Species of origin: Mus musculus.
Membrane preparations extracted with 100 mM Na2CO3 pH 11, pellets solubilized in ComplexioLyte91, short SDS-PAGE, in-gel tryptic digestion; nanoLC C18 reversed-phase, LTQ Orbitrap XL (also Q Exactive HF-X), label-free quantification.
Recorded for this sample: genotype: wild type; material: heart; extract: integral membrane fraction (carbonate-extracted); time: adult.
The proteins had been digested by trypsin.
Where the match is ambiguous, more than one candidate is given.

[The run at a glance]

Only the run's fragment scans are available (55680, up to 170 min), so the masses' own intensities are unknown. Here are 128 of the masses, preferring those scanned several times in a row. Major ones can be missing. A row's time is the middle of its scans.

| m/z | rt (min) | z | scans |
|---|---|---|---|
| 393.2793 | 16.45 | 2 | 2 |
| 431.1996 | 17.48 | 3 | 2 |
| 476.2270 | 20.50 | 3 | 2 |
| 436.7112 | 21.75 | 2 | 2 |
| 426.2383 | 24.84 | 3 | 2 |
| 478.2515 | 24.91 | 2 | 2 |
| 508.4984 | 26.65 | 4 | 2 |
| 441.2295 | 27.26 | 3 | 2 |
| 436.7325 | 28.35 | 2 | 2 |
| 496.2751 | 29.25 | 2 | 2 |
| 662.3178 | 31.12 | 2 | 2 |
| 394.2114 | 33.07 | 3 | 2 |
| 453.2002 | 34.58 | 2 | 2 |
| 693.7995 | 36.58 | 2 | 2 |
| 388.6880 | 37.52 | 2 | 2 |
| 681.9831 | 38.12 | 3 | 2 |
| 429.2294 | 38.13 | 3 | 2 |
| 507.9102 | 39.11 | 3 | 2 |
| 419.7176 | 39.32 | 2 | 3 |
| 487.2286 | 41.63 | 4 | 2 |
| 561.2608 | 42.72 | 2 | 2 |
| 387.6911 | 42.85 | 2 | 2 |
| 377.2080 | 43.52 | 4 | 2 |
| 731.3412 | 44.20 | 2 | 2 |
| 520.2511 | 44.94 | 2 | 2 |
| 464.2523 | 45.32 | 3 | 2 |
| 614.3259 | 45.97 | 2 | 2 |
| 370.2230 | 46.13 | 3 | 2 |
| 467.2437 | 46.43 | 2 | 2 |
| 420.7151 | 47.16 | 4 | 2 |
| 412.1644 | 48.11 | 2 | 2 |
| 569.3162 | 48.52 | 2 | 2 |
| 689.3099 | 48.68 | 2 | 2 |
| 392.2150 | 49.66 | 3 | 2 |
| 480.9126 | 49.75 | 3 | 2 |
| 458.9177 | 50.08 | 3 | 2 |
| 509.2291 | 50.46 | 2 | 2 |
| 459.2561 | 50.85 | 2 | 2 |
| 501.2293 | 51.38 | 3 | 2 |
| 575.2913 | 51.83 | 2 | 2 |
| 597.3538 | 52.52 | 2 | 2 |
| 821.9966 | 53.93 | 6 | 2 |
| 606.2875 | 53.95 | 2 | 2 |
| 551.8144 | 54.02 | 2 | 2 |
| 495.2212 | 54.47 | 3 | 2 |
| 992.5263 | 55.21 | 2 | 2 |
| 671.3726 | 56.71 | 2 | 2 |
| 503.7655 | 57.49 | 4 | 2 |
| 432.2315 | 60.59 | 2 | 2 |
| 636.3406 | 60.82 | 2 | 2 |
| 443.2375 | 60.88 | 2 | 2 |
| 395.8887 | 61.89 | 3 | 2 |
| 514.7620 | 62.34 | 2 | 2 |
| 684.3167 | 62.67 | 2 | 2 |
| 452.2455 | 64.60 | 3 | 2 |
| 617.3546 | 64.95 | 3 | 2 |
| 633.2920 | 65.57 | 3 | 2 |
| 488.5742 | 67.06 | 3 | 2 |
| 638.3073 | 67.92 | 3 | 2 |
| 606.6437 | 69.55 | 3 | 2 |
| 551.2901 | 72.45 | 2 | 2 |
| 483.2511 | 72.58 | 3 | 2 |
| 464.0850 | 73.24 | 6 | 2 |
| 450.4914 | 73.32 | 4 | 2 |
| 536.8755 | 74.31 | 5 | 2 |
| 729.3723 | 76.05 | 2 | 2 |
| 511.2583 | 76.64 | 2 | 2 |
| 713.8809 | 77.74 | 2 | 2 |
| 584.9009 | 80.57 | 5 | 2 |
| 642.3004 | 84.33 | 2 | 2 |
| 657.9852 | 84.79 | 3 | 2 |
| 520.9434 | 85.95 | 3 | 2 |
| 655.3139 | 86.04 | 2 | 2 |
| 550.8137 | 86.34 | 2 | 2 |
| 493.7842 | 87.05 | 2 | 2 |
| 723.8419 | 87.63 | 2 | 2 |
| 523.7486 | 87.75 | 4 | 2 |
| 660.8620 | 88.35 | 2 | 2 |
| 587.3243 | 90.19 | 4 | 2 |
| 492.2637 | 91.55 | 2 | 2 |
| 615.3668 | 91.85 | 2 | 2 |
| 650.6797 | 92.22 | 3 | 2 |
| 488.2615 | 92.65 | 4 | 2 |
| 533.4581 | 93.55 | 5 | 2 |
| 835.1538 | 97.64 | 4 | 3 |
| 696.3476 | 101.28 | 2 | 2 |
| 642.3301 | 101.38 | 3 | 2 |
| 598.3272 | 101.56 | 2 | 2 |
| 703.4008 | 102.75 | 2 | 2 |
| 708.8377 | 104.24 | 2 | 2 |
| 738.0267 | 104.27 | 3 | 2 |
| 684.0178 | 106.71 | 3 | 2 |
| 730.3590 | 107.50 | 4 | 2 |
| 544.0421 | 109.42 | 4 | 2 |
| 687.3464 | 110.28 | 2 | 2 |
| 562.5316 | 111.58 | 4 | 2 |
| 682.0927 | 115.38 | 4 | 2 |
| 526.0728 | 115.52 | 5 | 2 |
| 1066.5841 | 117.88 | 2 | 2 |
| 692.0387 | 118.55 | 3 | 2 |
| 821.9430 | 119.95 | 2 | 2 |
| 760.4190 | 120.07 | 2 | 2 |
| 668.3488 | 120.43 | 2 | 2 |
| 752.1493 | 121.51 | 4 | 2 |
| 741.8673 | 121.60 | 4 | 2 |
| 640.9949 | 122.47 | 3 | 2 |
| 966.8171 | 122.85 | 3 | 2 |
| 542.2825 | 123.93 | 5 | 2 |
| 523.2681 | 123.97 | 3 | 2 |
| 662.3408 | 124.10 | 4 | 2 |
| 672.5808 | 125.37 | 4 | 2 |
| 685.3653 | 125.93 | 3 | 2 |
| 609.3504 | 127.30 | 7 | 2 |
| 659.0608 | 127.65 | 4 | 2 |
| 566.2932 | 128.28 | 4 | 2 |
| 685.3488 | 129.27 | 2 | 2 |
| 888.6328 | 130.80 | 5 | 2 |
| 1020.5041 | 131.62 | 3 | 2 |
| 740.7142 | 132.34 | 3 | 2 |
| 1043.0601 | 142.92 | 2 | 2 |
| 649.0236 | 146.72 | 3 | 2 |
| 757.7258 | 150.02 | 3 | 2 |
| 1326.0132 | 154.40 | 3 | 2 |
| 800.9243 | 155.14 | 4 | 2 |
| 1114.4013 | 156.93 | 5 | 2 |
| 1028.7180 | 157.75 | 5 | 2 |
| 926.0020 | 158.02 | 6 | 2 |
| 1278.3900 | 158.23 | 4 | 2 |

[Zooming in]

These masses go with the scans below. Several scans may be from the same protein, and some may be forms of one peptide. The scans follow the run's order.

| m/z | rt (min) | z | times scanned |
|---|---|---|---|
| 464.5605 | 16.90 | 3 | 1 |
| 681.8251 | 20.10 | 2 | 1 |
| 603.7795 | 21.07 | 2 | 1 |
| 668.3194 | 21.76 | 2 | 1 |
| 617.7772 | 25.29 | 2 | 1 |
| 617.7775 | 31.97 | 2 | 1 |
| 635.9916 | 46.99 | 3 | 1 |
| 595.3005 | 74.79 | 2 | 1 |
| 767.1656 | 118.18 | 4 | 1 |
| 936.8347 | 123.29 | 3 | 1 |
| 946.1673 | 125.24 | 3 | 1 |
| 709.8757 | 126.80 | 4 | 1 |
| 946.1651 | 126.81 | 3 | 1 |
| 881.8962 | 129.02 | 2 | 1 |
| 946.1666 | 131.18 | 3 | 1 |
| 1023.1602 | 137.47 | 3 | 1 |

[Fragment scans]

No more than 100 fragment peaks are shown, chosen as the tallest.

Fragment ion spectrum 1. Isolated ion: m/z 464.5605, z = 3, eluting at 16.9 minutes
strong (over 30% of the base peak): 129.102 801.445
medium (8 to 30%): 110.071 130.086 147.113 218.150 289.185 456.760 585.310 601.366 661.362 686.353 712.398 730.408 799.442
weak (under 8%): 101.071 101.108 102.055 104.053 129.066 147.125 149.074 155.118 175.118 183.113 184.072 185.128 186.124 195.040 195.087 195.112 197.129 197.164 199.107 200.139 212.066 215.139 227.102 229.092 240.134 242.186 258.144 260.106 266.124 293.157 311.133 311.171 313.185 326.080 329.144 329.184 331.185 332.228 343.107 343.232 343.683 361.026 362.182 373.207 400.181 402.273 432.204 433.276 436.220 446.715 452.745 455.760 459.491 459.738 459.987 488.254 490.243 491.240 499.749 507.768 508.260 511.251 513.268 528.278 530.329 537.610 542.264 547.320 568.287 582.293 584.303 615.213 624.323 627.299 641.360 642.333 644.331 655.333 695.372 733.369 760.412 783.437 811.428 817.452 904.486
First choice: NNMQSGVNNTK[Carbamidomethyl]K [fairly confident]
Protein: NADH dehydrogenase [ubiquinone] iron-sulfur protein 4, mitochondrial (Ndufs4, Q9CXZ1)
Interpreted peaks: y1-H2O at 129.102; y1 at 147.113; y1-NH3 at 130.086; y7-H2O at 799.442; y5 at 661.362; b2 at 229.092; y9-NH3 2+ at 508.260; y8 at 904.486; immonium M at 104.053; y8 2+ at 452.745; y9-H2O 2+ at 507.768; b2-NH3 at 212.066; y4 at 547.320; y5-NH3 at 644.331; immonium K at 101.108; y2 at 332.228; y3 at 433.276; immonium Q at 101.071; y7 at 817.452; b3-NH3 at 343.107; y5 2+ at 331.185; y10 2+ at 582.293; b6-NH3 at 615.213

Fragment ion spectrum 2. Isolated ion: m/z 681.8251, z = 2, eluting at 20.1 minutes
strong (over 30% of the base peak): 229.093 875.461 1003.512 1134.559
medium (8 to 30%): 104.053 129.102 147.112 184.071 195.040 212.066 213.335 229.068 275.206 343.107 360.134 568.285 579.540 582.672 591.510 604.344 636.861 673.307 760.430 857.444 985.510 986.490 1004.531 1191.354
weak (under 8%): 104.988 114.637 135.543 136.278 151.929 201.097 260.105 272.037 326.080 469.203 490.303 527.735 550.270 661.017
Against scan 1, this peptide measures about 29.02 Da lighter. Recurring here: scan 1's b2 and y1. Moved by the same mass: that scan's y8 to 875.461.
First choice: NNMQS[Formyl]GVNNTKK [fairly confident]
Protein: NADH dehydrogenase [ubiquinone] iron-sulfur protein 4, mitochondrial (Ndufs4, Q9CXZ1)
Interpreted peaks: b2 at 229.093; y8 at 875.461; y10 at 1134.559; y9 at 1003.512; b2-NH3 at 212.066; y8-H2O at 857.444; y9-NH3 at 986.490; b3 at 360.134; y1-H2O at 129.102; b3-NH3 at 343.107; immonium M at 104.053; y7 at 760.430; y5 at 604.344; y9-H2O at 985.510; prec-NH3 2+ at 673.307; y1 at 147.112; y2 at 275.206; y4 at 490.303; MQ internal at 260.105; a2 at 201.097

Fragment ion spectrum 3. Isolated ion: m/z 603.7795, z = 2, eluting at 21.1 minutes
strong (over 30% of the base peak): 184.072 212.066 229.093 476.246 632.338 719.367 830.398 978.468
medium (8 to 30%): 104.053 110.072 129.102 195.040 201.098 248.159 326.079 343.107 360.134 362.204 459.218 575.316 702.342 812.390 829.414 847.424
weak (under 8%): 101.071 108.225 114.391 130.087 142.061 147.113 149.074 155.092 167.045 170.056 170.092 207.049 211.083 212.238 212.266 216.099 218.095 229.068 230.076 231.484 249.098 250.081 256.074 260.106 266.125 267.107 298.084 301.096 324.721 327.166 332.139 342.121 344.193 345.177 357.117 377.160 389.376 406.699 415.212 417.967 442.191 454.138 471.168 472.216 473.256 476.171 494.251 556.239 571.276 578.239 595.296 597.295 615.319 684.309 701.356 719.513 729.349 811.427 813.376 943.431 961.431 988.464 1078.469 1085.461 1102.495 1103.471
Against scan 1, this peptide measures about 185.12 Da lighter. The peaks in common include that scan's b2 and y1. Shifted by that mass: scan 1's y3 to 248.159 (y2 here), y4 to 362.204 (y3 here), y5 to 476.246 (y4 here), y7 to 632.338 (y6 here), y8 to 719.367 (y7 here).
First choice: NNMQSGVNNTK [confident]
Protein: NADH dehydrogenase [ubiquinone] iron-sulfur protein 4, mitochondrial (Ndufs4, Q9CXZ1)
Interpreted peaks: b2 at 229.093; y7 at 719.367; y8-NH3 at 830.398; b2-NH3 at 212.066; y4 at 476.246; y6 at 632.338; y9 at 978.468; b3-NH3 at 343.107; b3 at 360.134; y8 at 847.424; immonium M at 104.053; y8-H2O at 829.414; y1-H2O at 129.102; y3 at 362.204; a2 at 201.098; y2 at 248.159; y7-NH3 at 702.342; y4-NH3 at 459.218; y5 at 575.316; y1 at 147.113; MQ internal at 260.106; y3-NH3 at 345.177; y7-H2O at 701.356; b4-NH3 at 471.168; y8-H2O 2+ at 415.212; QS internal at 216.099; b3-H2O at 342.121; immonium Q at 101.071; y9-NH3 at 961.431; b2-H2O at 211.083; y1-NH3 at 130.087; a3 at 332.139; y3-H2O at 344.193

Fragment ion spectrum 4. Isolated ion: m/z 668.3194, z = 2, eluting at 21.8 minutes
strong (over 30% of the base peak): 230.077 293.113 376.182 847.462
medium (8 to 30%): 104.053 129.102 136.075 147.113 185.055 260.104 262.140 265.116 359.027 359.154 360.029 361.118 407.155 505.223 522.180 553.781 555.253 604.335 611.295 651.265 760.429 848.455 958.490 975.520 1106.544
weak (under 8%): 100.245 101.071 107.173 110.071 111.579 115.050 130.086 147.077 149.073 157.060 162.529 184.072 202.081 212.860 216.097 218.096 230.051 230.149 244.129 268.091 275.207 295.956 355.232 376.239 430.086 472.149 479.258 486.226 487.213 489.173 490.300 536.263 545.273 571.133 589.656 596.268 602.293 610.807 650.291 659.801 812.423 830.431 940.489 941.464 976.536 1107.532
Against scan 2, the neutral mass is about 27.01 Da lighter. The peaks in common include scan 2's y1, y2, y4, y5 and y7.
First choice: NN[Deamidated]MQSGVNNTKK [leaning] or N[Deamidated]NMQSGVNNTKK [doubtful]
Protein: NADH dehydrogenase [ubiquinone] iron-sulfur protein 4, mitochondrial (Ndufs4, Q9CXZ1)
Interpreted peaks (best match): b2 at 230.077; y8 at 847.462; y7 at 760.429; y9-NH3 at 958.490; y1-H2O at 129.102; y9 at 975.520; y1 at 147.113; y11 2+ at 611.295; b3 at 361.118; y10 2+ at 553.781; y10 at 1106.544; immonium M at 104.053; y5 at 604.335; MQ internal at 260.104; prec-NH3 2+ at 659.801; y2 at 275.207; y1-NH3 at 130.086; a2 at 202.081; y8-NH3 at 830.431; b4-NH3 at 472.149; b4 at 489.173; QS internal at 216.097; TK internal at 230.149; y4 at 490.300; y9-H2O 2+ at 479.258; y11-H2O 2+ at 602.293; immonium Q at 101.071; y10-NH3 2+ at 545.273; SGV internal at 244.129

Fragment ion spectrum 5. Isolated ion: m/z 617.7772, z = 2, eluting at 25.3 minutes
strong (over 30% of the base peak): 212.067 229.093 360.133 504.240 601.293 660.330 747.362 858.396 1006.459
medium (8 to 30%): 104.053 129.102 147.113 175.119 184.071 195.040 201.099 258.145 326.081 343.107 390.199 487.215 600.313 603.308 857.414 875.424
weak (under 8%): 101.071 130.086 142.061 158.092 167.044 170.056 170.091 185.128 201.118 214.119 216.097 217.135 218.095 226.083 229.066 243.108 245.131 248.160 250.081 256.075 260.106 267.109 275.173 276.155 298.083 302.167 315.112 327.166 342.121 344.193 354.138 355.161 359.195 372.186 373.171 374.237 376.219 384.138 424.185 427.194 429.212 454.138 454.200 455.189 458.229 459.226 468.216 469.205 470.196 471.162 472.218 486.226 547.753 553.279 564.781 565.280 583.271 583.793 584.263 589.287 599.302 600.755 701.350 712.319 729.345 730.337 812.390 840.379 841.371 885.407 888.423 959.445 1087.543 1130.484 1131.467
Against scan 3, the neutral mass is about 28.00 Da heavier. Shared peaks include scan 3's b2, b3 and y1. Moved by the same mass: scan 3's y2 to 276.155, y3 to 390.199, y4 to 504.240, y5 to 603.308, y6 to 660.330.
First choice: NNMQSGVNNT[Formyl]K [fairly confident]
Protein: NADH dehydrogenase [ubiquinone] iron-sulfur protein 4, mitochondrial (Ndufs4, Q9CXZ1)
Interpreted peaks: b2 at 229.093; y7 at 747.362; y8-NH3 at 858.396; b2-NH3 at 212.067; y6 at 660.330; y4 at 504.240; y9 at 1006.459; b3 at 360.133; b3-NH3 at 343.107; y8 at 875.424; y1-H2O at 129.102; immonium M at 104.053; y3 at 390.199; y4-NH3 at 487.215; y5 at 603.308; y1 at 147.113; y2-H2O at 258.145; y8-H2O at 857.414; a2 at 201.099; MQ internal at 260.106; immonium Q at 101.071; y3-NH3 at 373.171; y1-NH3 at 130.086; y7-NH3 at 730.337; y2 at 276.155; y7-H2O at 729.345; b3-H2O at 342.121; y8-H2O 2+ at 429.212; b4-NH3 at 471.162; y3-H2O at 372.186; y4-H2O at 486.226; VN internal at 214.119; QS internal at 216.097

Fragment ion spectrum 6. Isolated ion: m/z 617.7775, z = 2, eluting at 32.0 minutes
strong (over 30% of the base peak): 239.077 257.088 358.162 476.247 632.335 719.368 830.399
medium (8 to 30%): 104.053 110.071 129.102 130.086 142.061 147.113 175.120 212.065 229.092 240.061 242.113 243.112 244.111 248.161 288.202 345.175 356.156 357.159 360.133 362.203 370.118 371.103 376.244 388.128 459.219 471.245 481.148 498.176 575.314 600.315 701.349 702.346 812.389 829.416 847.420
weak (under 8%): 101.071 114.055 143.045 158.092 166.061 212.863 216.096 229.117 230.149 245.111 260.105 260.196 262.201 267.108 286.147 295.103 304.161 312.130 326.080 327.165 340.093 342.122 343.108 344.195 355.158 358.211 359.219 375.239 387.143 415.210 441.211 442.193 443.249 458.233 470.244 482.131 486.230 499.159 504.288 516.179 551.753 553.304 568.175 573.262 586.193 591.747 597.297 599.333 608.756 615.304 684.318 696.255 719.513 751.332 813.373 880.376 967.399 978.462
Relative to scan 3, the neutral mass is about 28.00 Da heavier. Recurring here: that scan's y2, y3, y4, y5, y6, y7, y8 and y9. Moved by the same mass: scan 3's b2 to 257.088, b3 to 388.128.
First choice: [Formyl]-NNMQSGVNNTK [leaning]
Protein: NADH dehydrogenase [ubiquinone] iron-sulfur protein 4, mitochondrial (Ndufs4, Q9CXZ1), if the peptide is right
Interpreted peaks: b2 at 257.088; y7 at 719.368; b2-H2O at 239.077; y4 at 476.247; y6 at 632.335; y8-NH3 at 830.399; y8 at 847.420; b2-NH3 at 240.061; y1-H2O at 129.102; a2 at 229.092; immonium M at 104.053; b3 at 388.128; y3 at 362.203; a3 at 360.133; y1 at 147.113; b3-H2O at 370.118; y4-NH3 at 459.219; y2 at 248.161; y7-NH3 at 702.346; y8-H2O at 829.416; b4-H2O at 498.176; y5 at 575.314; y3-NH3 at 345.175; b3-NH3 at 371.103; y1-NH3 at 130.086; y9 at 978.462; immonium Q at 101.071; b4-NH3 at 499.159; y8-H2O 2+ at 415.210; b1 at 143.045; MQ internal at 260.105; y2-H2O at 230.149; y6-NH3 at 615.304; y3-H2O at 344.195; QS internal at 216.096; b5-NH3 at 586.193; y4-H2O at 458.233

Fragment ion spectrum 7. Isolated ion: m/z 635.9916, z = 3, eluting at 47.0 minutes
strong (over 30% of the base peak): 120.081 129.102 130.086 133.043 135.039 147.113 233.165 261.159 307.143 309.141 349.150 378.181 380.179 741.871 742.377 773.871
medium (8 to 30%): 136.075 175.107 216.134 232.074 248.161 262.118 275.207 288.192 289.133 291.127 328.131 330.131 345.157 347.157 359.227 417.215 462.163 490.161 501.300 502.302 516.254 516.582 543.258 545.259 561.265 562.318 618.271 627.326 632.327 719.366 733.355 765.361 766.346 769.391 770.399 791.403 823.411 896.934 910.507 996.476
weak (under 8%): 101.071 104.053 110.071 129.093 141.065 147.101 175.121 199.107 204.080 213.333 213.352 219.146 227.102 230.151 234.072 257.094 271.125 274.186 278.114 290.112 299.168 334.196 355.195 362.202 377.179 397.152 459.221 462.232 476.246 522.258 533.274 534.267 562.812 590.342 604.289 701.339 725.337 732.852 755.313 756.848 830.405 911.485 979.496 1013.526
Against scan 3, the neutral mass is about 699.41 Da heavier. Recurring here: that scan's y1, y2, y3, y4, y6 and y7.
First choice: IFVPARNNM[Oxidation]QSGVNNTK [confident]
Protein: NADH dehydrogenase [ubiquinone] iron-sulfur protein 4, mitochondrial (Ndufs4, Q9CXZ1)
Interpreted peaks: b2 at 261.159; y1 at 147.113; a2 at 233.165; y1-H2O at 129.102; y14 2+ at 773.871; y14-CH4SO 2+ iso1 at 742.377; immonium F at 120.081; y14-CH4SO 2+ at 741.871; y1-NH3 at 130.086; y15 2+ at 823.411; y15-CH4SO 2+ at 791.403; y14-NH3 2+ at 765.361; y16 2+ at 896.934; y6 at 632.327; y2 at 248.161; y14 3+ at 516.254; y7 at 719.366; y13 2+ at 725.337; y4 at 476.246; y3 at 362.202; immonium M at 104.053; y8-NH3 at 830.405; immonium Q at 101.071; y4-NH3 at 459.221; b6-NH3 2+ at 334.196; y2-H2O at 230.151

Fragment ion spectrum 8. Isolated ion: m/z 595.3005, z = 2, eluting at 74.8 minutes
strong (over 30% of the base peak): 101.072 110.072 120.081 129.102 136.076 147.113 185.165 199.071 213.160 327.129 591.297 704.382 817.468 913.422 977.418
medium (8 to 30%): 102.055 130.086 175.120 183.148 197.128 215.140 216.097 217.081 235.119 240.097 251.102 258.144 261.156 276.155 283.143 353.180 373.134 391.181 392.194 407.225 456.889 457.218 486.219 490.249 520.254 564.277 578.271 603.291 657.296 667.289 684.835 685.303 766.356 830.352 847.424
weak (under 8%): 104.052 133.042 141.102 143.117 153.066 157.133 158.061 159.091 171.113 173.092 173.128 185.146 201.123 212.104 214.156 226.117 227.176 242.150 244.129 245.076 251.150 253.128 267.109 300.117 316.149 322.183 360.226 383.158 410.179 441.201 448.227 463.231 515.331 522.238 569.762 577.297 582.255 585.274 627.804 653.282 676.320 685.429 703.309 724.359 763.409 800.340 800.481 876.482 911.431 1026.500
First choice: [Formyl]-DTQLITVDEK [doubtful] or DT[Formyl]QLITVDEK [doubtful]
Protein: NADH dehydrogenase [ubiquinone] iron-sulfur protein 4, mitochondrial (Ndufs4, Q9CXZ1), if the peptide is right
Interpreted peaks (best match): y1-H2O at 129.102; y5 at 591.297; y6 at 704.382; immonium Q at 101.072; y1 at 147.113; y7 at 817.468; y1-NH3 at 130.086; y2 at 276.155; y3 at 391.181; b3 at 373.134; y2-H2O at 258.144; a2 at 217.081; y4 at 490.249; b4 at 486.219; immonium E at 102.055; b2 at 245.076

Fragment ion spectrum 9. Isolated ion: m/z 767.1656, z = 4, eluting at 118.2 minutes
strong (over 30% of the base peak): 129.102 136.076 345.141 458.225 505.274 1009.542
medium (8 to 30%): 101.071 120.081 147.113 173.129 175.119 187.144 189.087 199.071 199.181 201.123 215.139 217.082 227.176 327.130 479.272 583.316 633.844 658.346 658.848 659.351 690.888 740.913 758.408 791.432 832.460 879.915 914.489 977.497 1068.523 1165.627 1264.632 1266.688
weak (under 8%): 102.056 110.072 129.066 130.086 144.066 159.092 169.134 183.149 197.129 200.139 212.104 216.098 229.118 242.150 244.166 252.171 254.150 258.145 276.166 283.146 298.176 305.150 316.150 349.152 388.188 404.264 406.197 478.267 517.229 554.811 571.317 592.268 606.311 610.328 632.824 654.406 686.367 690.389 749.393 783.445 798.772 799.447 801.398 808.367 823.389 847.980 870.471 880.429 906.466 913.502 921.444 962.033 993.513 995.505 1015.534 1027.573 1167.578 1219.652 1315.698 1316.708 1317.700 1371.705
First choice: DTQLITVDEKLDITTLTGVPEEHIKTR [confident]
Protein: NADH dehydrogenase [ubiquinone] iron-sulfur protein 4, mitochondrial (Ndufs4, Q9CXZ1)
Interpreted peaks: y8 at 1009.542; y8 2+ at 505.274; b4 at 458.225; b3 at 345.141; immonium Q at 101.071; b3-H2O at 327.130; b2-H2O at 199.071; y11 2+ at 633.844; y10 at 1165.627; TV internal at 201.123; y10 2+ at 583.316; y11 at 1266.688; TV-CO internal at 173.129; IT internal at 215.139; LI-CO internal at 199.181; y22 3+ at 832.460; a2 at 189.087; LI internal at 227.176; y1 at 175.119; b2 at 217.082; y13 2+ at 740.913; IT-CO internal at 187.144; y14 2+ at 791.432; y12 2+ iso1 at 690.888; VP-CO internal at 169.134; b5 at 571.317; y6 at 783.445; y12 2+ at 690.389; VP internal at 197.129; immonium H at 110.072; LD internal at 229.118; y3 at 404.264; y5 at 654.406; b12 at 1371.705; immonium E at 102.056; y2 at 276.166; GVP internal at 254.150; TVD internal at 316.150; y9 2+ at 554.811; y17 2+ at 962.033; QL internal at 242.150; b12 2+ at 686.367; EK internal at 258.145; y21 3+ at 798.772; y15 2+ at 847.980

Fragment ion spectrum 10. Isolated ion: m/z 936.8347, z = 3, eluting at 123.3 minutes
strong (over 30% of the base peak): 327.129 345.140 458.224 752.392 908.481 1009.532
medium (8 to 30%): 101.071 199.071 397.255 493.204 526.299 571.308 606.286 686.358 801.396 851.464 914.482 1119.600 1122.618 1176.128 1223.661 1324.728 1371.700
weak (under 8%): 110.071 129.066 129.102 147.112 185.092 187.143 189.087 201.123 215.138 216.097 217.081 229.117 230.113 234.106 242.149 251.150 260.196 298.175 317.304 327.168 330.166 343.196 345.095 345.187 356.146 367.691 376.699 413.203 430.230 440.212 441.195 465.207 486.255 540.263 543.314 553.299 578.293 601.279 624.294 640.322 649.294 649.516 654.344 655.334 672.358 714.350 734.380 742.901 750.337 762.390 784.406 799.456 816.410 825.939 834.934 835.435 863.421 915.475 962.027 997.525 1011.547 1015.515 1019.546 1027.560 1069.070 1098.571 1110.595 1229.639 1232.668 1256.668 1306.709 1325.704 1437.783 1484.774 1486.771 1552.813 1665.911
Against scan 9, this peptide measures about 257.15 Da lighter. The peaks in common include scan 9's b2, b3, b4, b5, b12 and b12 2+. Moved by the same mass, divided by the ion's charge: scan 9's y3 to 147.112 (y1 here), y5 to 397.255 (y3 here), y6 to 526.299 (y4 here), y8 to 752.392 (y6 here), y8 2+ to 376.699 (y6 2+ here).
First choice: DTQLITVDEKLDITTLTGVPEEHIK [confident]
Protein: NADH dehydrogenase [ubiquinone] iron-sulfur protein 4, mitochondrial (Ndufs4, Q9CXZ1)
Interpreted peaks: y6 at 752.392; b4 at 458.224; y9 at 1009.532; b3 at 345.140; y8 at 908.481; b3-H2O at 327.129; immonium Q at 101.071; b5 at 571.308; b2-H2O at 199.071; PEEHI internal at 606.286; y10 at 1122.618; y12 at 1324.728; y4 at 526.299; y11 at 1223.661; y3 at 397.255; b12 at 1371.700; y20 2+ at 1119.600; y7 at 851.464; PEEH internal at 493.204; b12 2+ at 686.358; y21 2+ at 1176.128; y6-H2O at 734.380; y6 2+ at 376.699; y20-H2O 2+ at 1110.595; y1-H2O at 129.102; b6-H2O at 654.344; y14 at 1552.813; b15-NH3 2+ at 835.435; IT-CO internal at 187.143; b2 at 217.081; IT internal at 215.138; b13 at 1484.774; y18 2+ at 1019.546; a4 at 430.230; TV internal at 201.123; y22 2+ at 1232.668; y13 at 1437.783; b15-H2O 2+ at 834.934; b11 at 1256.668; b4-H2O at 440.212; y5 at 655.334; QL internal at 242.149; TQ internal at 230.113; b6 at 672.358; a2 at 189.087; y17 2+ at 962.027; a5 at 543.314; b13 2+ at 742.901; b5-H2O at 553.299; b4-NH3 at 441.195; y12-H2O at 1306.709; y15 at 1665.911; PEE internal at 356.146; HI internal at 251.150; LD internal at 229.117; y19 2+ at 1069.070; y2 at 260.196; y1 at 147.112; TQL internal at 343.196; b14-H2O 2+ at 784.406; y6-H2O 2+ at 367.691; immonium H at 110.071; DEKL internal at 486.255; DIT internal at 330.166

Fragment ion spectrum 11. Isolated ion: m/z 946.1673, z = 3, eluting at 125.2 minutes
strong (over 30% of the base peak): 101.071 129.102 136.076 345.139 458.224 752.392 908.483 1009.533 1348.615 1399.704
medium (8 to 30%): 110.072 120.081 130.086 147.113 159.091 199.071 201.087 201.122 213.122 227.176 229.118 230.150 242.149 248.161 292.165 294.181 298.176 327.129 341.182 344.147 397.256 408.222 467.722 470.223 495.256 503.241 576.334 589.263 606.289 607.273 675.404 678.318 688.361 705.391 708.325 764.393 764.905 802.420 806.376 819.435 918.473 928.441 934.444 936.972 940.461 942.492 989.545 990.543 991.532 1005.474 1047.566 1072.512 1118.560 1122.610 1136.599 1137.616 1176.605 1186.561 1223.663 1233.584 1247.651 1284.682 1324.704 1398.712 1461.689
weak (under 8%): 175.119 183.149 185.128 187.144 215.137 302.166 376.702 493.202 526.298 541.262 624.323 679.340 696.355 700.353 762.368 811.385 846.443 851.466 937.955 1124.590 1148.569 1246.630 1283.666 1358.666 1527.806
Relative to scan 10, this peptide measures about 28.00 Da heavier. Recurring here: scan 10's y6, y6 2+, y7, y8, y9, y10, y11 and y12. Shifted by that mass: that scan's b6 to 700.353, b11 to 1284.682, b12 to 1399.704.
First choice: DTQLIT[Formyl]VDEKLDITTLTGVPEEHIK [leaning]
Protein: NADH dehydrogenase [ubiquinone] iron-sulfur protein 4, mitochondrial (Ndufs4, Q9CXZ1), if the peptide is right
Interpreted peaks: y1-H2O at 129.102; y6 at 752.392; b3 at 345.139; b12 at 1399.704; b4 at 458.224; immonium Q at 101.071; y8 at 908.483; y9 at 1009.533; y1 at 147.113; b3-H2O at 327.129; b11 at 1284.682; y10 at 1122.610; PEEHI internal at 606.289; immonium H at 110.072; y1-NH3 at 130.086; b2-H2O at 199.071; y11 at 1223.663; T[Formyl]VD internal at 344.147; y9-H2O at 991.532; y3 at 397.256; y12 at 1324.704; y4 at 526.298; PEEH internal at 493.202; y6 2+ at 376.702; b6 at 700.353; y20-H2O 2+ at 1124.590; y7 at 851.466

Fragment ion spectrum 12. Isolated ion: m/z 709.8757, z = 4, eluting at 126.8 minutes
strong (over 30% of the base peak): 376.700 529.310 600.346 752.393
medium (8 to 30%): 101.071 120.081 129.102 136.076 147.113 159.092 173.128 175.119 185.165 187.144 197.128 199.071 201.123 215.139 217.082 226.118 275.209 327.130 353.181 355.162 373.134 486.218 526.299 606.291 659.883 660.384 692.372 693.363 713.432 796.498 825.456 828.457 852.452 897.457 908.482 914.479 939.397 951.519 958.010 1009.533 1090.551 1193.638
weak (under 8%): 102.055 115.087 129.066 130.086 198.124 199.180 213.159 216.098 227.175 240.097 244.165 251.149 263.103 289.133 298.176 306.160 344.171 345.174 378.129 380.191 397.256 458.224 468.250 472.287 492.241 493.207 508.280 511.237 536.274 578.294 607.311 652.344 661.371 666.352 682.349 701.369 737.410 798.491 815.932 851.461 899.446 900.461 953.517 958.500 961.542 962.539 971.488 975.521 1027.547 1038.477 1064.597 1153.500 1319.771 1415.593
First choice: DTQLIT[Formyl]VDEKLDITTLTGVPEEHIK [doubtful] or DTQLITVDEKLDIT[Formyl]TLTGVPEEHIK [doubtful] or DTQLITVDEKLDITT[Formyl]LTGVPEEHIK [doubtful]
Protein: NADH dehydrogenase [ubiquinone] iron-sulfur protein 4, mitochondrial (Ndufs4, Q9CXZ1), if the peptide is right
Interpreted peaks (best match): y6 at 752.393; y6 2+ at 376.700; b3-H2O at 327.130; y1-H2O at 129.102; b2-H2O at 199.071; y8 at 908.482; y9 at 1009.533; immonium Q at 101.071; PEEHI internal at 606.291; y1 at 147.113; b2 at 217.082; b16 2+ at 914.479; b24 3+ at 897.457; y4 at 526.299; PEEH internal at 493.207; y1-NH3 at 130.086; y3 at 397.256; y17-NH3 2+ at 953.517; y7 at 851.461; EHI internal at 380.191; b4 at 458.224; immonium E at 102.055

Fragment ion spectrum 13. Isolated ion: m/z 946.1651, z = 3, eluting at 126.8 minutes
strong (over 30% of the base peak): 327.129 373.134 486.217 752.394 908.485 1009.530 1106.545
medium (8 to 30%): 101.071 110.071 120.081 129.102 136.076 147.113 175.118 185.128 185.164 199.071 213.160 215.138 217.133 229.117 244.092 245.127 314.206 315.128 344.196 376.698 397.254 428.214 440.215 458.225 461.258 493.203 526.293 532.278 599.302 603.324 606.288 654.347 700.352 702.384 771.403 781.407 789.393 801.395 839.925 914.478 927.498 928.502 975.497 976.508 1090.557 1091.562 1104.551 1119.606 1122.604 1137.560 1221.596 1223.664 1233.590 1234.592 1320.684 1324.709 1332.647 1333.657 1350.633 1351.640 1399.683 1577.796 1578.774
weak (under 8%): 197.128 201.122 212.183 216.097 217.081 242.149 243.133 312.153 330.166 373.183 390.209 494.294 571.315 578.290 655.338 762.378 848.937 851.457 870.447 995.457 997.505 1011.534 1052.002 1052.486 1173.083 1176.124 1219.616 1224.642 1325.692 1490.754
First choice: not identified

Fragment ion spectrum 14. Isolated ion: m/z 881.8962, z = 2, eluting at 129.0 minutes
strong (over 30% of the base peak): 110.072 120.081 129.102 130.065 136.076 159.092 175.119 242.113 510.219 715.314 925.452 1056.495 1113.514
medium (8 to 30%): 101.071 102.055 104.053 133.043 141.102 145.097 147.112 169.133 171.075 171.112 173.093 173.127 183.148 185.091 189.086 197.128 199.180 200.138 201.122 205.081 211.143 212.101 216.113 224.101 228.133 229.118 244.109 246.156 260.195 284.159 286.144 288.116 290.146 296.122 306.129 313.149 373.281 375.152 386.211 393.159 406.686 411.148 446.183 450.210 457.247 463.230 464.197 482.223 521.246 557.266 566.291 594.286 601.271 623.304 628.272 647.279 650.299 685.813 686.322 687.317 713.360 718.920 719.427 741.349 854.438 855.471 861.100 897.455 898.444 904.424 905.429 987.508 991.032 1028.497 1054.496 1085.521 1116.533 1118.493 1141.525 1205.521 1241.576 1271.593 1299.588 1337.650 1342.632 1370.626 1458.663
First choice: ERWENPLMGWASTAD [confident]
Protein: NADH dehydrogenase [ubiquinone] iron-sulfur protein 4, mitochondrial (Ndufs4, Q9CXZ1)
Interpreted peaks: immonium W at 159.092; b9 at 1113.514; b8 at 1056.495; b5 at 715.314; b7 at 925.452; y2 at 205.081; b11 at 1370.626; a7 at 897.455; b10 at 1299.588; a11 at 1342.632; b4 at 601.271; a8 at 1028.497; a10 at 1271.593; y4-H2O at 375.152; b11 2+ at 685.813; a1 at 102.055; y3 at 306.129; y3-H2O at 288.116; b9 2+ at 557.266; y5-H2O at 446.183; b10 2+ at 650.299; y4 at 393.159; a5 at 687.317; a9 at 1085.521; b7 2+ at 463.230; immonium M at 104.053; y5 at 464.197

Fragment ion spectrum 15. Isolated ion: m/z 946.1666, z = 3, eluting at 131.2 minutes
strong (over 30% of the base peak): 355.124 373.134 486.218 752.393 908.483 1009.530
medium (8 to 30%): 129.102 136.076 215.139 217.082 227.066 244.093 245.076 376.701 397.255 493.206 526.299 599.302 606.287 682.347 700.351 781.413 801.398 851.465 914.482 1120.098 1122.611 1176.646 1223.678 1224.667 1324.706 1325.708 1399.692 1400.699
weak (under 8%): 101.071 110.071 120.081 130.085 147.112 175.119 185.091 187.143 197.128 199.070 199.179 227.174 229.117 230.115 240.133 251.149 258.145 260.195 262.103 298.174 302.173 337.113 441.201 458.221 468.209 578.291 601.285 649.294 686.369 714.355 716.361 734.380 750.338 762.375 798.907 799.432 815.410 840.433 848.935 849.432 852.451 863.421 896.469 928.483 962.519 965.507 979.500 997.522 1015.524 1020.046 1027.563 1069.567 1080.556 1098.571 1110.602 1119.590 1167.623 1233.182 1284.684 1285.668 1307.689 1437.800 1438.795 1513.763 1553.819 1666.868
Compared with scan 10, this peptide measures about 28.00 Da heavier. Shared peaks include scan 10's y7, y8, y9, y10, y11, y12, y13 and y20 2+. Moved by the same mass: scan 10's b2 to 245.076, b3 to 373.134, b4 to 486.218, b5 to 599.302, b6 to 700.351.
First choice: [Formyl]-DTQLITVDEKLDITTLTGVPEEHIK [leaning] or DT[Formyl]QLITVDEKLDITTLTGVPEEHIK [doubtful]
Protein: NADH dehydrogenase [ubiquinone] iron-sulfur protein 4, mitochondrial (Ndufs4, Q9CXZ1)
Interpreted peaks (best match): y6 at 752.393; b3 at 373.134; b4 at 486.218; b3-H2O at 355.124; y9 at 1009.530; y8 at 908.483; b5 at 599.302; b2 at 245.076; b12 iso1 at 1400.699; b12 at 1399.692; y10 at 1122.611; PEEHI internal at 606.287; b7-H2O at 781.413; b6 at 700.351; y3 at 397.255; y1-H2O at 129.102; b16 2+ at 914.482; y12 iso1 at 1325.708; b2-H2O at 227.066; y4 at 526.299; b6-H2O at 682.347; y12 at 1324.706; PEEH internal at 493.206; y11 at 1223.678; y7 at 851.465; IT internal at 215.139; y6 2+ at 376.701; a2 at 217.082; immonium H at 110.071; HI internal at 251.149; y1 at 147.112; b14-NH3 2+ at 798.907; b15-NH3 2+ at 849.432; b7 at 799.432; b4-H2O at 468.209; IT-CO internal at 187.143; LI internal at 227.174; LI-CO internal at 199.179; y6-H2O at 734.380; b15-H2O 2+ at 848.935; y21-NH3 2+ at 1167.623; y20 2+ at 1119.590; a4 at 458.221; y2 at 260.195; immonium Q at 101.071; VP internal at 197.128; EK internal at 258.145; y13 iso1 at 1438.795; LD internal at 229.117; y20-H2O 2+ at 1110.602; b11 at 1284.684; y13 at 1437.800; EK-H2O internal at 240.133; TQ internal at 230.115; y1-NH3 at 130.085; y12-NH3 at 1307.689

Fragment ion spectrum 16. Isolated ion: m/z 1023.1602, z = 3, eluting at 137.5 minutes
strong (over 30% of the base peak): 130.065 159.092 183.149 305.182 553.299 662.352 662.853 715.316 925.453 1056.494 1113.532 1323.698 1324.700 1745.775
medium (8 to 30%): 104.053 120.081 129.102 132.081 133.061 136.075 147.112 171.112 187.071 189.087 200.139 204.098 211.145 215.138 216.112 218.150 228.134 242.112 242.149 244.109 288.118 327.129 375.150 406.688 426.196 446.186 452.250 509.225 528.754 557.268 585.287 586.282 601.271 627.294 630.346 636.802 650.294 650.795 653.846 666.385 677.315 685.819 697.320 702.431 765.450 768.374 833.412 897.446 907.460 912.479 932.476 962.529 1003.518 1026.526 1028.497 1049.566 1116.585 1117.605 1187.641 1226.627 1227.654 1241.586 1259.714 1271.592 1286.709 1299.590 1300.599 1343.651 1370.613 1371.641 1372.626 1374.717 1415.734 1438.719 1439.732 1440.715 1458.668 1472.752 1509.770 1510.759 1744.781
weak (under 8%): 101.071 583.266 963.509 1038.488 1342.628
Against scan 14, the neutral mass is about 1304.68 Da heavier. Recurring here: that scan's b7, b8, b9, b9 2+, b10, b10 2+, b11 and b11 2+. Moved by the same mass: scan 14's y2 to 1509.770 (y14 here).
First choice: ERWENPLMGWASTADPLSNM[Oxidation]VLTFSAK [confident]
Protein: NADH dehydrogenase [ubiquinone] iron-sulfur protein 4, mitochondrial (Ndufs4, Q9CXZ1)
Interpreted peaks: immonium W at 159.092; b9 at 1113.532; y12 iso1 at 1324.700; b8 at 1056.494; b5 at 715.316; y12 2+ iso1 at 662.853; y12 at 1323.698; y5 at 553.299; y12 2+ at 662.352; y3 at 305.182; b7 at 925.453; PL-CO internal at 183.149; b15 iso1 at 1745.775; y4 at 452.250; y6 at 666.385; y13 iso1 at 1439.732; PL internal at 211.145; MGW internal at 375.150; b10 iso1 at 1300.599; b11 at 1370.613; y7 at 765.450; b11 2+ at 685.819; b4 at 601.271; GW internal at 244.109; y13 at 1438.719; y10-CH4SO at 1049.566; y1 at 147.112; b15 at 1744.781; y9 at 1026.526; y2 at 218.150; b10 at 1299.590; a8 at 1028.497; y13-CH4SO at 1374.717; a10 at 1271.592; b9 2+ at 557.268; AD internal at 187.071; y1-H2O at 129.102; b6 2+ at 406.688; GW-CO internal at 216.112; immonium F at 120.081; MGWA internal at 446.186; b8 2+ at 528.754; y2-H2O at 200.139; PLMGW internal at 585.287; ST internal at 189.087; b10 2+ iso1 at 650.795; b11-NH3 2+ at 677.315; y11 at 1226.627; y8 at 912.479; y12-NH3 2+ at 653.846; b10 2+ at 650.294; TAD internal at 288.118; y14 at 1509.770; y9-CH4SO at 962.529; LT internal at 215.138; immonium M at 104.053; b4-H2O at 583.266; a11 at 1342.628; b8-H2O at 1038.488

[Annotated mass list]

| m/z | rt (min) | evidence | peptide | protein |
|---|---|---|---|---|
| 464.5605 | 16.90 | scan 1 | NNMQSGVNNTK[Carbamidomethyl]K | Ndufs4 |
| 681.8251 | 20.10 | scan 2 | NNMQS[Formyl]GVNNTKK | Ndufs4 |
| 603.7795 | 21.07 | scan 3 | NNMQSGVNNTK | Ndufs4 |
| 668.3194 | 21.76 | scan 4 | NN[Deamidated]MQSGVNNTKK (site uncertain) | Ndufs4 |
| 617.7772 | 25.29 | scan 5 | NNMQSGVNNT[Formyl]K | Ndufs4 |
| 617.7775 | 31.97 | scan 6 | [Formyl]-NNMQSGVNNTK (uncertain) | Ndufs4, if the peptide is right |
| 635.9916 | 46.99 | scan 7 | IFVPARNNM[Oxidation]QSGVNNTK | Ndufs4 |
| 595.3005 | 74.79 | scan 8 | [Formyl]-DTQLITVDEK (only a guess) | Ndufs4, if the peptide is right |
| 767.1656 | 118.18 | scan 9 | DTQLITVDEKLDITTLTGVPEEHIKTR | Ndufs4 |
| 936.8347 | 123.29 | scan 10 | DTQLITVDEKLDITTLTGVPEEHIK | Ndufs4 |
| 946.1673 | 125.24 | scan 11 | DTQLIT[Formyl]VDEKLDITTLTGVPEEHIK (uncertain) | Ndufs4, if the peptide is right |
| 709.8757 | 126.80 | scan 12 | DTQLIT[Formyl]VDEKLDITTLTGVPEEHIK (only a guess) | Ndufs4, if the peptide is right |
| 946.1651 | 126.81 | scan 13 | unlabelled | - |
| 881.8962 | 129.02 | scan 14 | ERWENPLMGWASTAD | Ndufs4 |
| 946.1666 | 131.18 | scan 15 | [Formyl]-DTQLITVDEKLDITTLTGVPEEHIK (site uncertain) | Ndufs4 |
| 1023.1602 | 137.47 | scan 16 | ERWENPLMGWASTADPLSNM[Oxidation]VLTFSAK | Ndufs4 |

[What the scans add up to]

- Scans 1, 2, 3, 4, 5, 7, 9, 10, 14, 15 and 16: 7 peptides of NADH dehydrogenase [ubiquinone] iron-sulfur protein 4, mitochondrial (Ndufs4, Q9CXZ1). These scans cover residues 49-75, 79-96 and 105-131 of its 175 residues. Scans 6, 8, 11 and 12 may belong here too.